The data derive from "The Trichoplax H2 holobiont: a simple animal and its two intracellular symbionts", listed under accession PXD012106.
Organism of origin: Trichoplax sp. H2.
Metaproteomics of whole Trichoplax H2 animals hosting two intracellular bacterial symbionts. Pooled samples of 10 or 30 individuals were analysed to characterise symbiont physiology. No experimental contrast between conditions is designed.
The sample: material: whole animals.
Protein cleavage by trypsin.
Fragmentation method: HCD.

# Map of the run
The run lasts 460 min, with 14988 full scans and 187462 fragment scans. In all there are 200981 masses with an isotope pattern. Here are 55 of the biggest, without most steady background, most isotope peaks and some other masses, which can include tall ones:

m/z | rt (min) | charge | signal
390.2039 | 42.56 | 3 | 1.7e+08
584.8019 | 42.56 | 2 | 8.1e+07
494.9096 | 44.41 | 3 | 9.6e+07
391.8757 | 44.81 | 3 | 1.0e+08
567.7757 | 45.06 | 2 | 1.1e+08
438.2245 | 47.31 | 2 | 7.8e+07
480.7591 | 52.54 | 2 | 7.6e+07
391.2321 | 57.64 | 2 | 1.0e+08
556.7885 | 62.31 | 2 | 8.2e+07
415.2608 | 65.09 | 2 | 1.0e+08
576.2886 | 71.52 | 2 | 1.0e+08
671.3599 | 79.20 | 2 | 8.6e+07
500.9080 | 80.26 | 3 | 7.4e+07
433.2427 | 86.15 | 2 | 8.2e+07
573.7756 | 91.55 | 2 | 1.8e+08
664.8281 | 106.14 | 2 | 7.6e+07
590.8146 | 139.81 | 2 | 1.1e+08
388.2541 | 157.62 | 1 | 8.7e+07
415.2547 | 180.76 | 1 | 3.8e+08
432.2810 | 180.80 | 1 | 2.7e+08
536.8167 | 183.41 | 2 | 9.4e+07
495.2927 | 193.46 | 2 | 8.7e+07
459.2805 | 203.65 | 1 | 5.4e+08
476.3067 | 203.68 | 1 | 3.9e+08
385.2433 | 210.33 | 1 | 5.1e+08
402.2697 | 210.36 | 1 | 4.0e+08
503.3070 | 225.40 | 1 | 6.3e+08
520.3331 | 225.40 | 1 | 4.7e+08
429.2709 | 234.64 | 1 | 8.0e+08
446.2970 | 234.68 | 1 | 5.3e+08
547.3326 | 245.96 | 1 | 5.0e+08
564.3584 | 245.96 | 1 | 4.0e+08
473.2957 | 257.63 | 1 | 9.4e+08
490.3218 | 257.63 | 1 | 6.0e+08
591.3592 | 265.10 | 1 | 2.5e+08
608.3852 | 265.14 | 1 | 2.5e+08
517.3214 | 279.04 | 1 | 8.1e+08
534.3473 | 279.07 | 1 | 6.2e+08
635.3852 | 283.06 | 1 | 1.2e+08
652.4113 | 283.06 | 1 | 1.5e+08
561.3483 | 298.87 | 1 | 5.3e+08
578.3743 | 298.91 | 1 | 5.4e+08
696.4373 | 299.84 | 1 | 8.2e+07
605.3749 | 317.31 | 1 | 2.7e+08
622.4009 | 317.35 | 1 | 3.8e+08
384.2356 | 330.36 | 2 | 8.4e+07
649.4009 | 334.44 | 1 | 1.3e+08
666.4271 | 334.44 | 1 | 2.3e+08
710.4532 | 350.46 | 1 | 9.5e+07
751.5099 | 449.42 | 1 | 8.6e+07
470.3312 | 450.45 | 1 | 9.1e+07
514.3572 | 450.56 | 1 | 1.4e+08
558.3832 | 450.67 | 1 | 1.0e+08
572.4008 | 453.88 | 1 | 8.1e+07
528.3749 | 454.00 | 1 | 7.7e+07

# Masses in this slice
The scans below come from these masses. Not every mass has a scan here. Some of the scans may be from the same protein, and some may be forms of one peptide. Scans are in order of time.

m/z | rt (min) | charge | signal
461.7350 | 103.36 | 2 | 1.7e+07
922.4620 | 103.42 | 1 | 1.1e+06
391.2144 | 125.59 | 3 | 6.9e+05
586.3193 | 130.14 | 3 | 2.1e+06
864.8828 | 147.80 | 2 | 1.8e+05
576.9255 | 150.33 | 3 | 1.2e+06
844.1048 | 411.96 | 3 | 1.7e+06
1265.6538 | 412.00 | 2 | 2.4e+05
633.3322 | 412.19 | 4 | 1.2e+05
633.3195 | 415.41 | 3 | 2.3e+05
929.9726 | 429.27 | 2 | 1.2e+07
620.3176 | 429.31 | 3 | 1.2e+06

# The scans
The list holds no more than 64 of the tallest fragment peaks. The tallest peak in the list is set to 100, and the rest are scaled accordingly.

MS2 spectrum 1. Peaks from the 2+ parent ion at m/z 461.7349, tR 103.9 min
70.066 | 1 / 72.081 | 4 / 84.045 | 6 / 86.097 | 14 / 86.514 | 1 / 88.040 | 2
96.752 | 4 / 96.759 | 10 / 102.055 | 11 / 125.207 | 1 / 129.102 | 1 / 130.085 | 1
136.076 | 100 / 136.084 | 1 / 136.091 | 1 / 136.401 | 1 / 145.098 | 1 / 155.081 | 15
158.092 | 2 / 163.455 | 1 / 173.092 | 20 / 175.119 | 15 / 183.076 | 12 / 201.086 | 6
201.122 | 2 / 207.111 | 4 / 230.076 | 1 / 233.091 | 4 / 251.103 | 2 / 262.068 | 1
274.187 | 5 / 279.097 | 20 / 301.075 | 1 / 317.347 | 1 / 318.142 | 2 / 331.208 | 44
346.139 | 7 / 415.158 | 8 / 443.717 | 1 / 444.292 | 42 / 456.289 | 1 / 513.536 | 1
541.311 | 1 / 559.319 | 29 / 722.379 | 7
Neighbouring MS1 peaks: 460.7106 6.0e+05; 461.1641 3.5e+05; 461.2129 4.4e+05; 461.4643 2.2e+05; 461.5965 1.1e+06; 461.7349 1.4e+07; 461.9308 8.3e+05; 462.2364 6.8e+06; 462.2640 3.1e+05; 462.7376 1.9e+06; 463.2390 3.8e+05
Potential peptides: {"EAYDLGVR": 0.99}
Peak assignments: immonium Y at 136.076, y3+ at 331.208, y4+ at 444.292, y5+ at 559.319, a2+ at 173.092, int(YD) at 279.097, y1+ at 175.119, immonium L/I at 86.097, b2-H2O+ at 183.076, a1+ at 102.055, y6+ at 722.379, b3-H2O+ at 346.139, b2+ at 201.086, immonium E-H2O at 84.045, y2+ at 274.187, immonium V at 72.081, immonium D at 88.040, y1-NH3+ at 158.092, int(YD-CO) at 251.103, y5-H2O+ at 541.311

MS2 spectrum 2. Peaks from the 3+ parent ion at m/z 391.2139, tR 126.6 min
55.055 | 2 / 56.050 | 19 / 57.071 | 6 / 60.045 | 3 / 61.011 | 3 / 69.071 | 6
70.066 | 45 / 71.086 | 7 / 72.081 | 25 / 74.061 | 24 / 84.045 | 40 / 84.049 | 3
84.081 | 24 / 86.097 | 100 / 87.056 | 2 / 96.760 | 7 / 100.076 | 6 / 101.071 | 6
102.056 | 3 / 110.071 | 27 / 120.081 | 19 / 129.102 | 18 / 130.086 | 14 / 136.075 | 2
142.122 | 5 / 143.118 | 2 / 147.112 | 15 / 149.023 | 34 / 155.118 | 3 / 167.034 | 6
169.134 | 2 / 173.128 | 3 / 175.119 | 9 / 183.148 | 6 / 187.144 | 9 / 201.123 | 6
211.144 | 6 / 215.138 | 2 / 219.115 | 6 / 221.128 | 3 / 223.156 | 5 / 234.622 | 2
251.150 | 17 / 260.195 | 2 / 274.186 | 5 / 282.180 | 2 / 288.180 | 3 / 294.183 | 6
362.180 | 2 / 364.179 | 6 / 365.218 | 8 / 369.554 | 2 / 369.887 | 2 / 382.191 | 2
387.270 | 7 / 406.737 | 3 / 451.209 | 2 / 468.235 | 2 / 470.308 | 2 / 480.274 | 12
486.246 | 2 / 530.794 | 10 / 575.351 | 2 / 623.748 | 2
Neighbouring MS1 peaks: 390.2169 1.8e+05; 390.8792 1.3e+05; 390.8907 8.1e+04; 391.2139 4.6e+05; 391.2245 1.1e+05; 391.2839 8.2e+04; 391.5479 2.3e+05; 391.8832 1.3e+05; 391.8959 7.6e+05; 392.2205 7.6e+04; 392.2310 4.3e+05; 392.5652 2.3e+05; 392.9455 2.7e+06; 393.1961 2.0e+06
Potential peptides: {"HLMSQPLAFK": 0.99}
Peak assignments: immonium L/I at 86.097, immonium P at 70.066, immonium Q-NH3 at 84.045, immonium H at 110.071, y1++ at 74.061, immonium K-NH3 at 84.081, immonium F at 120.081, y1-H2O+ at 129.102, b2+ at 251.150, y1+ at 147.112, y1-NH3+ at 130.086, y3+ at 365.218, b3-H2O+ at 364.179, int(PL) at 211.144, int(AF) at 219.115, immonium Q at 101.071, int(PL-CO) at 183.148, y2+ at 294.183, a2+ at 223.156, y5++ at 288.180, immonium S at 60.045, b4-H2O+ at 451.209, int(PLA) at 282.180, b3+ at 382.191, y5+ at 575.351

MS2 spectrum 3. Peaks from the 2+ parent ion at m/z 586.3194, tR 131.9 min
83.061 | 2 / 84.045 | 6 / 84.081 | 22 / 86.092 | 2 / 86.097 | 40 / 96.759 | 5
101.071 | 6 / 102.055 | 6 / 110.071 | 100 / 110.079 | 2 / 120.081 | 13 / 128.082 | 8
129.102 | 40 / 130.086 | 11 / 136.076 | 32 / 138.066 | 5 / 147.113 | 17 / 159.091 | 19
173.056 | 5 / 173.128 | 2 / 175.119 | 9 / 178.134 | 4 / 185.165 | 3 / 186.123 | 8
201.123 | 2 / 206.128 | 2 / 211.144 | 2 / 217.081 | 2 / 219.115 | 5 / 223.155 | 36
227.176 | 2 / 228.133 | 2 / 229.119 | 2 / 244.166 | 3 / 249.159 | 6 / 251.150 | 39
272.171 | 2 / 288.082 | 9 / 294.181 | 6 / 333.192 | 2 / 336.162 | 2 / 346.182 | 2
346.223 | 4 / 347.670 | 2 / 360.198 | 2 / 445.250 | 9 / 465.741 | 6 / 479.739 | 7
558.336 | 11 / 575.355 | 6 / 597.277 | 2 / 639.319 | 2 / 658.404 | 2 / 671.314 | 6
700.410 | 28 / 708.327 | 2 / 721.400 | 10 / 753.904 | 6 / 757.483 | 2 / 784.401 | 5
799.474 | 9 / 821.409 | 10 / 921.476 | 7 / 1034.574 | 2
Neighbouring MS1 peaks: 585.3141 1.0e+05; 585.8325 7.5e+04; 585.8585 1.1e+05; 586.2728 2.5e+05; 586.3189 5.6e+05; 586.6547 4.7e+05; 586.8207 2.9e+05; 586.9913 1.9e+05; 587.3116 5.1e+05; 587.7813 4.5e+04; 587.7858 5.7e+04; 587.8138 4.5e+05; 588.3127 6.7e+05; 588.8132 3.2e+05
Same neutral mass as scan 2, in a different charge state, but 5 min later. Recurring here: that scan's b2+, y1+, y2+ and y5+.
Potential peptides: {"HLMSQPLAFK": 0.99}
Peak assignments: immonium H at 110.071, immonium L/I at 86.097, y1-H2O+ at 129.102, b2+ at 251.150, a2+ at 223.155, immonium K-NH3 at 84.081, y1+ at 147.113, immonium F at 120.081, y1-NH3+ at 130.086, y8+ at 921.476, y5+ at 575.355, immonium Q-NH3 at 84.045, immonium Q at 101.071, y2+ at 294.181, int(PL) at 211.144, b6++ at 347.670, b5+ at 597.277, y9+ at 1034.574

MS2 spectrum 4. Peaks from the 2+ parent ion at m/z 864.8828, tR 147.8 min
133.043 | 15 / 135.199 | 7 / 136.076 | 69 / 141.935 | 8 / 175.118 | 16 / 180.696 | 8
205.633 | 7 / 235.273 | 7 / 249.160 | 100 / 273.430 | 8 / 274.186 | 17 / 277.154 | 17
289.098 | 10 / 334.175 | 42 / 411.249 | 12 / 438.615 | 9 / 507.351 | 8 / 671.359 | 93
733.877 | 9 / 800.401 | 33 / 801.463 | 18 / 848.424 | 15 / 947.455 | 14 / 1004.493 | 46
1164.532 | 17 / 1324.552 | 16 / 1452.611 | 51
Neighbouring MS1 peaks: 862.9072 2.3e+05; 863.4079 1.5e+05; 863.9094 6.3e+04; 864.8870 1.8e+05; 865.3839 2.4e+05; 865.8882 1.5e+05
Potential peptides: {"YIGAC[+57.0215]C[+57.0215]GFEPYHVR": 0.99}
Peak assignments: a2+ at 249.160, y5+ at 671.359, immonium Y at 136.076, y12+ at 1452.611, y8+ at 1004.493, b3+ at 334.175, y6+ at 800.401, y9+ at 1164.532, b2+ at 277.154, y2+ at 274.186, y10+ at 1324.552, y1+ at 175.118, immonium C(cam) at 133.043, y3+ at 411.249, int(GAC[+57.0215]) at 289.098

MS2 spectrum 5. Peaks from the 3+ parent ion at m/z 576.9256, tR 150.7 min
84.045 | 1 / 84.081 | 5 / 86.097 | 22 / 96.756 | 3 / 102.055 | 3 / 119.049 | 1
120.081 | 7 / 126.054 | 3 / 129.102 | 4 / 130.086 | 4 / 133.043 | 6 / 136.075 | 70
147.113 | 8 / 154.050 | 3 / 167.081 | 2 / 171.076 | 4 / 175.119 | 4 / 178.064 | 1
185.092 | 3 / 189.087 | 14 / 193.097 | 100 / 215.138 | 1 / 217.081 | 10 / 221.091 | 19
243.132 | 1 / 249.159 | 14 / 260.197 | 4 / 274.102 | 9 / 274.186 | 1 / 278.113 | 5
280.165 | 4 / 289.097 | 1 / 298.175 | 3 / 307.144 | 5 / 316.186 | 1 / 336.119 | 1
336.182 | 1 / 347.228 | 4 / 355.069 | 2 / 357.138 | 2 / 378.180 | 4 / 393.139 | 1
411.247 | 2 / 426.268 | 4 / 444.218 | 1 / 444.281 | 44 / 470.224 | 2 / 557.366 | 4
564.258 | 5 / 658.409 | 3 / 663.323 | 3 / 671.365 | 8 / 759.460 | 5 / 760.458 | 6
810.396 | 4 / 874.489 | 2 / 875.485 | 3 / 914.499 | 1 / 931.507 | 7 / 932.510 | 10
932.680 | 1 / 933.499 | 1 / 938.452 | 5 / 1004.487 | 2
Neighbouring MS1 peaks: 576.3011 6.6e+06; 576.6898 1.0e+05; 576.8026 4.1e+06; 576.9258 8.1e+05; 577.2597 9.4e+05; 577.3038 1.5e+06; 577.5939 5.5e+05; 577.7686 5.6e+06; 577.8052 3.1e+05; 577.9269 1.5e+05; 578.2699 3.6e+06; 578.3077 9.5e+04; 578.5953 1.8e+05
The same neutral mass as scan 4, in a different charge state, but 3 min later. Recurring here: that scan's y1+, y2+, y3+, y5+ and y8+.
Potential peptides: {"YIGAC[+57.0215]C[+57.0215]GFEPYHVR": 0.90}
Peak assignments: immonium Y at 136.075, immonium L/I at 86.097, a2+ at 249.159, y5+ at 671.365, immonium F at 120.081, immonium C(cam) at 133.043, y1+ at 175.119, immonium E at 102.055, y8+ at 1004.487, y3+ at 411.247, int(GAC[+57.0215]) at 289.097, y2+ at 274.186, y5++ at 336.182, immonium E-H2O at 84.045
Another precursor seems to contribute: GYGDTTIPSLK [z=2] - y1+ at 147.113, b2+ at 221.091, y2+ at 260.197, b3+ at 278.113, y3+ at 347.228, b4+ at 393.139, y4+ at 444.281, y5+ at 557.366, y6+ at 658.409, y7+ at 759.460, y8+ at 874.489, y9+ at 931.507

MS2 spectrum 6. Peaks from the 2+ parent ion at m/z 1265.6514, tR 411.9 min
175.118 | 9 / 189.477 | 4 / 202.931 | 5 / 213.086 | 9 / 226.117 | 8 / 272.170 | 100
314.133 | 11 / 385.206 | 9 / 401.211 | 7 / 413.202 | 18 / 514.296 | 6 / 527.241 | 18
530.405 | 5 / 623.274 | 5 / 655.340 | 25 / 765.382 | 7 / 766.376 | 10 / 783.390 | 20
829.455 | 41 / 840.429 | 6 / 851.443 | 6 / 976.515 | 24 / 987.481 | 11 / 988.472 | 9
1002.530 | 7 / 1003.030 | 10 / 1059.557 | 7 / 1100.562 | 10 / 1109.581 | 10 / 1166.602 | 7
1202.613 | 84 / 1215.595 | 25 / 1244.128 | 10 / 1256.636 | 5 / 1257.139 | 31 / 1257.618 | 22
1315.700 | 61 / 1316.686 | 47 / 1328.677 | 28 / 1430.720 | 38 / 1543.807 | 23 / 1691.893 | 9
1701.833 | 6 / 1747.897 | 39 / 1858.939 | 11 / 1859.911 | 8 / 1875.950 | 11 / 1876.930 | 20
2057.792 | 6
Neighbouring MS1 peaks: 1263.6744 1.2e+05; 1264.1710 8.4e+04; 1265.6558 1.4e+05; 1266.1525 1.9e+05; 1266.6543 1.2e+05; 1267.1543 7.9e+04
Potential peptides: {"TPDVNKQGFIDLPEFPFALEPR": 0.99}
Peak assignments: y2+ at 272.170, y10+ at 1202.613, y11+ at 1315.700, y7+ at 829.455, y15+ at 1747.897, y12+ at 1430.720, precursor-NH3++ at 1257.139, b12+ at 1328.677, b6+ at 655.340, b11+ at 1215.595, y8+ at 976.515, y13+ at 1543.807, b7+ at 783.390, b4+ at 413.202, b5+ at 527.241, b9+ at 987.481, y16-NH3+ at 1858.939, y16+ at 1875.950, b3+ at 314.133, y17++ isotope at 1003.030, b10+ at 1100.562, b7-NH3+ at 766.376, int(PD) at 213.086, y1+ at 175.118, a4+ at 385.206, y17++ at 1002.530, y3+ at 401.211, b7-H2O+ at 765.382, y18++ at 1059.557, y20++ at 1166.602, b8+ at 840.429, b15+ at 1701.833, y4+ at 514.296, precursor-H2O++ at 1256.636

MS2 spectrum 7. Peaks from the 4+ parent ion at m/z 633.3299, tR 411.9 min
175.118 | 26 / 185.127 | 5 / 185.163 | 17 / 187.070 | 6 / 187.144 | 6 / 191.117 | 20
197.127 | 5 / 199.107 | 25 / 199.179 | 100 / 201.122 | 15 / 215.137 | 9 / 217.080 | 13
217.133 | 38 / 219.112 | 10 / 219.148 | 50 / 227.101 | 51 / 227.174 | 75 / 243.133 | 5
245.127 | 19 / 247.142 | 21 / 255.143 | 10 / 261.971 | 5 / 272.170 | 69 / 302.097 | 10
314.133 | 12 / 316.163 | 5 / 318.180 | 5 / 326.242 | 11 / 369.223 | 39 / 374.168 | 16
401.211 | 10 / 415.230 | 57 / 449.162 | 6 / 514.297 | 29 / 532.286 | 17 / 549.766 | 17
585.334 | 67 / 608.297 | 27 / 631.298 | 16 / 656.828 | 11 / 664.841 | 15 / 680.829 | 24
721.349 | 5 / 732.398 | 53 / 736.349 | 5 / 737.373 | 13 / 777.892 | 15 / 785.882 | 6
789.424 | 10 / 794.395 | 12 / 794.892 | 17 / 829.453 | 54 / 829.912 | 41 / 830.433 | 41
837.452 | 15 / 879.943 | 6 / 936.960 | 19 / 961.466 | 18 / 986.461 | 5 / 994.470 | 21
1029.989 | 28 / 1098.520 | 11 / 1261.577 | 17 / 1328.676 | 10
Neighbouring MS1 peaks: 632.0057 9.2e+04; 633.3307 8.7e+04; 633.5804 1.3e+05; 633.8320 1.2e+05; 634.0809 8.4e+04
The same neutral mass as scan 6, in a different charge state and at about the same time. Recurring here: that scan's b3+, b12+, y1+, y2+, y3+, y4+ and y7+.
Potential peptides: {"TPDVNKQGFIDLPEFPFALEPR": 0.99}
Peak assignments: y2+ at 272.170, y5+ at 585.334, y7++ at 415.230, y7+ at 829.453, y6+ at 732.398, y4+ at 514.297, b11++ at 608.297, y1+ at 175.118, b2+ at 199.107, int(PEF) at 374.168, b12++ at 664.841, b14++ at 777.892, b3+ at 314.133, y2-NH3+ at 255.143, b12+ at 1328.676, y3+ at 401.211, int(PFA) at 316.163, int(GFI) at 318.180

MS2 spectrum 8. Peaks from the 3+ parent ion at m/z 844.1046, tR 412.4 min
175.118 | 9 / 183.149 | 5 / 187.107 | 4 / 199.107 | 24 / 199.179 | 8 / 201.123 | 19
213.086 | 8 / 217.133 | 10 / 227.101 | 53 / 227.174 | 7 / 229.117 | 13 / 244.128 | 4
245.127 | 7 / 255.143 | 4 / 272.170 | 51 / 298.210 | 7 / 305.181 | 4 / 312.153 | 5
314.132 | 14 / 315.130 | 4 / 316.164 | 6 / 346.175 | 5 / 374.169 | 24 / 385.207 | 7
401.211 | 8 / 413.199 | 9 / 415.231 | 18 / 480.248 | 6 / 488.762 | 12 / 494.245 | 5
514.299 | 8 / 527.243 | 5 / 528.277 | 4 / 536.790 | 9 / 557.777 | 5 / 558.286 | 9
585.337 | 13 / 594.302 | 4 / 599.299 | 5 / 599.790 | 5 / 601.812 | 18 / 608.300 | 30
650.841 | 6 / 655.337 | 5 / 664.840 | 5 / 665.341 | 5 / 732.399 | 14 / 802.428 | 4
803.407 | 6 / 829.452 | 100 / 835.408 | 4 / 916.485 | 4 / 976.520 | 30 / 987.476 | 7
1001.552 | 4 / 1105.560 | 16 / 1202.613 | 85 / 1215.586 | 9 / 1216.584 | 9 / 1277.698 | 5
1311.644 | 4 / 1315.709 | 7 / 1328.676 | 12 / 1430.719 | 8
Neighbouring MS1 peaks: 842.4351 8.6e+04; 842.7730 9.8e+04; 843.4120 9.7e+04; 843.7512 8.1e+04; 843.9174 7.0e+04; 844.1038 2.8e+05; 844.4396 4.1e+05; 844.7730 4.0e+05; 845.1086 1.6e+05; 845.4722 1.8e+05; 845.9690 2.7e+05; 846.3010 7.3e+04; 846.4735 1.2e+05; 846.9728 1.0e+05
The same neutral mass as scan 7, at another charge. The peaks in common include that scan's y1+, y2+, y3+, y4+, y5+, y6+, y7+ and y7++.
Potential peptides: {"TPDVNKQGFIDLPEFPFALEPR": 0.99}
Peak assignments: y7+ at 829.452, y10+ at 1202.613, int(PE) at 227.101, y2+ at 272.170, b11++ at 608.300, y8+ at 976.520, int(PEF) at 374.169, b2+ at 199.107, int(ID-CO) at 201.123, y10++ at 601.812, y7++ at 415.231, y9+ at 1105.560, y6+ at 732.399, b3+ at 314.132, y5+ at 585.337, int(ID) at 229.117, y8++ at 488.762, b12+ at 1328.676, int(FP-CO) at 217.133, b4+ at 413.199, int(PFALE) at 558.286, y1+ at 175.118, b11+ isotope at 1216.584, b11+ at 1215.586, int(PD) at 213.086, y4+ at 514.299, y12+ at 1430.719, y3+ at 401.211, int(FP) at 245.127, a4+ at 385.207, b9+ at 987.476, y8-NH3++ at 480.248, int(PFA) at 316.164, b11-NH3++ at 599.790, int(PDV) at 312.153, b12++ isotope at 665.341, b5+ at 527.243, b6+ at 655.337, b9++ at 494.245, b11-H2O++ at 599.299, b12++ at 664.840, y2-NH3+ at 255.143, b12-NH3+ at 1311.644

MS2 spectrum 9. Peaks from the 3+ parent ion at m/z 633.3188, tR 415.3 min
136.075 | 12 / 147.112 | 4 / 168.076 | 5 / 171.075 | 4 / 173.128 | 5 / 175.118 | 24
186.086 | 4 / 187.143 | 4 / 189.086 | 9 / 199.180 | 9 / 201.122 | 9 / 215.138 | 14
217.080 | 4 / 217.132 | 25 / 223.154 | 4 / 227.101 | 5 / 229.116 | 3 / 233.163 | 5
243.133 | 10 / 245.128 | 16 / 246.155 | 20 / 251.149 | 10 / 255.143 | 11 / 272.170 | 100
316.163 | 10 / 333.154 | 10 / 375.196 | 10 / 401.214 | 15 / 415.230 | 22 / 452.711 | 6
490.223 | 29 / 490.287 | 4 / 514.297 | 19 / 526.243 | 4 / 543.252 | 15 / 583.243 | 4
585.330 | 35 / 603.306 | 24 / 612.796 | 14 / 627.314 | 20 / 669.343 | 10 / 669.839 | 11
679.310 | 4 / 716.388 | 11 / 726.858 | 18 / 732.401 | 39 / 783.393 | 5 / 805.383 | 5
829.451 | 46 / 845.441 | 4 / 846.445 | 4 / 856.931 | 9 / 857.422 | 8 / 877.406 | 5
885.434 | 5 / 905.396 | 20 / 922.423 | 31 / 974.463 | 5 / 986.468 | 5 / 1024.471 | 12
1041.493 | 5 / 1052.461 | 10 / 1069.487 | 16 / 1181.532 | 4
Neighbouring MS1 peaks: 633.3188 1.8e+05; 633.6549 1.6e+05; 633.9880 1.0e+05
Relative to scan 6, the neutral mass is about 632.35 Da lighter. The peaks in common include scan 6's y1+, y2+, y3+, y4+ and y7+. Moved by the same mass: scan 6's b15+ to 1069.487 (b9+ here).
Potential peptides: {"QGFIDLPEFPFALEPR, carrying a sodium ion in place of a proton (+21.982 Da) at an undetermined site": 0.90}
Peak assignments: y2+ at 272.170, y7+ at 829.451, y6+ at 732.401, y5+ at 585.330, b8+ at 922.423, int(FP-CO) at 217.132, y1+ at 175.118, y7++ at 415.230, precursor-H2O+++ at 627.314, b8-NH3+ at 905.396, y4+ at 514.297, y12++ at 726.858, b9+ at 1069.487, int(FP) at 245.128, b5-H2O+ at 543.252, y3+ at 401.214, int(LE-CO) at 215.138, y10++ at 612.796, y2-NH3+ at 255.143, y11++ isotope at 669.839, y11++ at 669.343, b9-NH3+ at 1052.461, int(LE) at 243.133, b3+ at 333.154, int(PFA) at 316.163, int(ID-CO) at 201.122, y14++ at 856.931, y13++ at 783.393, int(EP) at 227.101, y15++ at 885.434, b2-H2O+ at 168.076, a9+ at 1041.493, b2+ at 186.086, int(ID) at 229.116

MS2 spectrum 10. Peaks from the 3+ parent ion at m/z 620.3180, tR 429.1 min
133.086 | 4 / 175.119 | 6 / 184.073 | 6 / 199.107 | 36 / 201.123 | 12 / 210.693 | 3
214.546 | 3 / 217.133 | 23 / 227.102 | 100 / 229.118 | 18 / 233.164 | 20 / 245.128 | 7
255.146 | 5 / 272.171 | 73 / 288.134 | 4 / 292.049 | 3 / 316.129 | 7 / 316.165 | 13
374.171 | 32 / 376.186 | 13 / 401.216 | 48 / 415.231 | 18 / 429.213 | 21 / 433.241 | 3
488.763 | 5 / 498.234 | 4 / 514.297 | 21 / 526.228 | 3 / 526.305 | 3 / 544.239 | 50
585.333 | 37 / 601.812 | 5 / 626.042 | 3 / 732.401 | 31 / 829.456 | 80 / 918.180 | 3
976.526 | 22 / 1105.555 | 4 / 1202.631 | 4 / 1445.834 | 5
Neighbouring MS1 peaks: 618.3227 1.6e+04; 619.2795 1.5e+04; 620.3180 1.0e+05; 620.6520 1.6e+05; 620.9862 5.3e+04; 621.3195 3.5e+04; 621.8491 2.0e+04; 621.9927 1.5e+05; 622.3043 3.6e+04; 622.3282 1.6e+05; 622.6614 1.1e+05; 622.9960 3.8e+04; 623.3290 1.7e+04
Against scan 9, the neutral mass is about 39.00 Da lighter. The peaks in common include scan 9's y1+, y2+, y3+, y4+, y5+, y6+, y7+ and y7++.
Potential peptides: {"[-17.0265]-QGFIDLPEFPFALEPR": 0.99}
Peak assignments: int(PE) at 227.102, y7+ at 829.456, y2+ at 272.171, b5+ at 544.239, y3+ at 401.216, y5+ at 585.333, int(PE-CO) at 199.107, int(PEF) at 374.171, y6+ at 732.401, int(FP-CO) at 217.133, y8+ at 976.526, b4+ at 429.213, y4+ at 514.297, int(ID) at 229.118, y7++ at 415.231, int(FID) at 376.186, int(PFA) at 316.165, int(ID-CO) at 201.123, int(FP) at 245.128, b3+ at 316.129, y1+ at 175.119, y8++ at 488.763, y10++ at 601.812, y2-NH3+ at 255.146, a3+ at 288.134, y10+ at 1202.631, y9+ at 1105.555, b5-H2O+ at 526.228

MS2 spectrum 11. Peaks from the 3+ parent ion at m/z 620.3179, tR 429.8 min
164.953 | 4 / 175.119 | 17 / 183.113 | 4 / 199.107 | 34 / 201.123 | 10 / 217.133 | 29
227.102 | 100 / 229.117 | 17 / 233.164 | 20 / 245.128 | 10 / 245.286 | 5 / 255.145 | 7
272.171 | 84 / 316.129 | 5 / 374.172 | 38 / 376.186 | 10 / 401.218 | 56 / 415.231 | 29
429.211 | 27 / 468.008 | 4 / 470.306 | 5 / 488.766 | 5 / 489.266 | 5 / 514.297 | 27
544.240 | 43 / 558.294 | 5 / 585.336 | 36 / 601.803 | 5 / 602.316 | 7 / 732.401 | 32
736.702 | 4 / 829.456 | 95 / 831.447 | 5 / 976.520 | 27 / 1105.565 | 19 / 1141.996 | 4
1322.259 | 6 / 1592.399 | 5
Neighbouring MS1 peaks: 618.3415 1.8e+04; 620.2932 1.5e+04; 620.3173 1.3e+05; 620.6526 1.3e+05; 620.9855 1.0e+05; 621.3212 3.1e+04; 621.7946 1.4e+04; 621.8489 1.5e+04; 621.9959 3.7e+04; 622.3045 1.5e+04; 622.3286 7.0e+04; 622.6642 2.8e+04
The same precursor as scan 10. Recurring here: that scan's y4+, y5+, y6+, y7+, y7++, y8+, y8++ and y9+.
Potential peptides: {"[-17.0265]-QGFIDLPEFPFALEPR": 0.99}
Peak assignments: int(PE) at 227.102, y7+ at 829.456, y2+ at 272.171, y3+ at 401.218, b5+ at 544.240, int(PEF) at 374.172, y5+ at 585.336, int(PE-CO) at 199.107, y6+ at 732.401, y7++ at 415.231, int(FP-CO) at 217.133, b4+ at 429.211, y4+ at 514.297, y8+ at 976.520, y9+ at 1105.565, y1+ at 175.119, int(ID) at 229.117, int(FID) at 376.186, int(FP) at 245.128, int(ID-CO) at 201.123, y2-NH3+ at 255.145, int(PFALE) at 558.294, y8++ isotope at 489.266, b3+ at 316.129, y8++ at 488.766

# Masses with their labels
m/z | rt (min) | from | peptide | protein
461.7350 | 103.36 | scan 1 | EAYDLGVR | Hcy-binding domain-containing protein (B3RR62)
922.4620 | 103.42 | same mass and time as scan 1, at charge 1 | EAYDLGVR | Hcy-binding domain-containing protein (B3RR62)
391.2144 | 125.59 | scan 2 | HLMSQPLAFK | Hcy-binding domain-containing protein (B3RR62)
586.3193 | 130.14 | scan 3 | HLMSQPLAFK | Hcy-binding domain-containing protein (B3RR62)
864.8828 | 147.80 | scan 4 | YIGAC[+57.0215]C[+57.0215]GFEPYHVR | Hcy-binding domain-containing protein (B3RR62)
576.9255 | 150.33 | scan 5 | YIGAC[+57.0215]C[+57.0215]GFEPYHVR | Hcy-binding domain-containing protein (B3RR62)
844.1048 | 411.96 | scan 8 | TPDVNKQGFIDLPEFPFALEPR | Hcy-binding domain-containing protein (B3RR62)
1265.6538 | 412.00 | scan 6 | TPDVNKQGFIDLPEFPFALEPR | Hcy-binding domain-containing protein (B3RR62)
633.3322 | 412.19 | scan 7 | TPDVNKQGFIDLPEFPFALEPR | Hcy-binding domain-containing protein (B3RR62)
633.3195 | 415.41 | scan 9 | QGFIDLPEFPFALEPR with a sodium ion in place of a proton (+21.982 Da) (unlocalised) | Hcy-binding domain-containing protein (B3RR62)
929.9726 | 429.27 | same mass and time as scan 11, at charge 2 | [-17.0265]-QGFIDLPEFPFALEPR | Hcy-binding domain-containing protein (B3RR62)
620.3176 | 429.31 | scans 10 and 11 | [-17.0265]-QGFIDLPEFPFALEPR | Hcy-binding domain-containing protein (B3RR62)

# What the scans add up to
- Scans 1, 2, 3, 4, 5, 6, 7, 8, 9, 10 and 11: 5 peptides of Hcy-binding domain-containing protein (TRIADDRAFT_63716, B3RR62, Trichoplax adhaerens). These scans cover residues 283-314 and 327-348 of its 441 residues.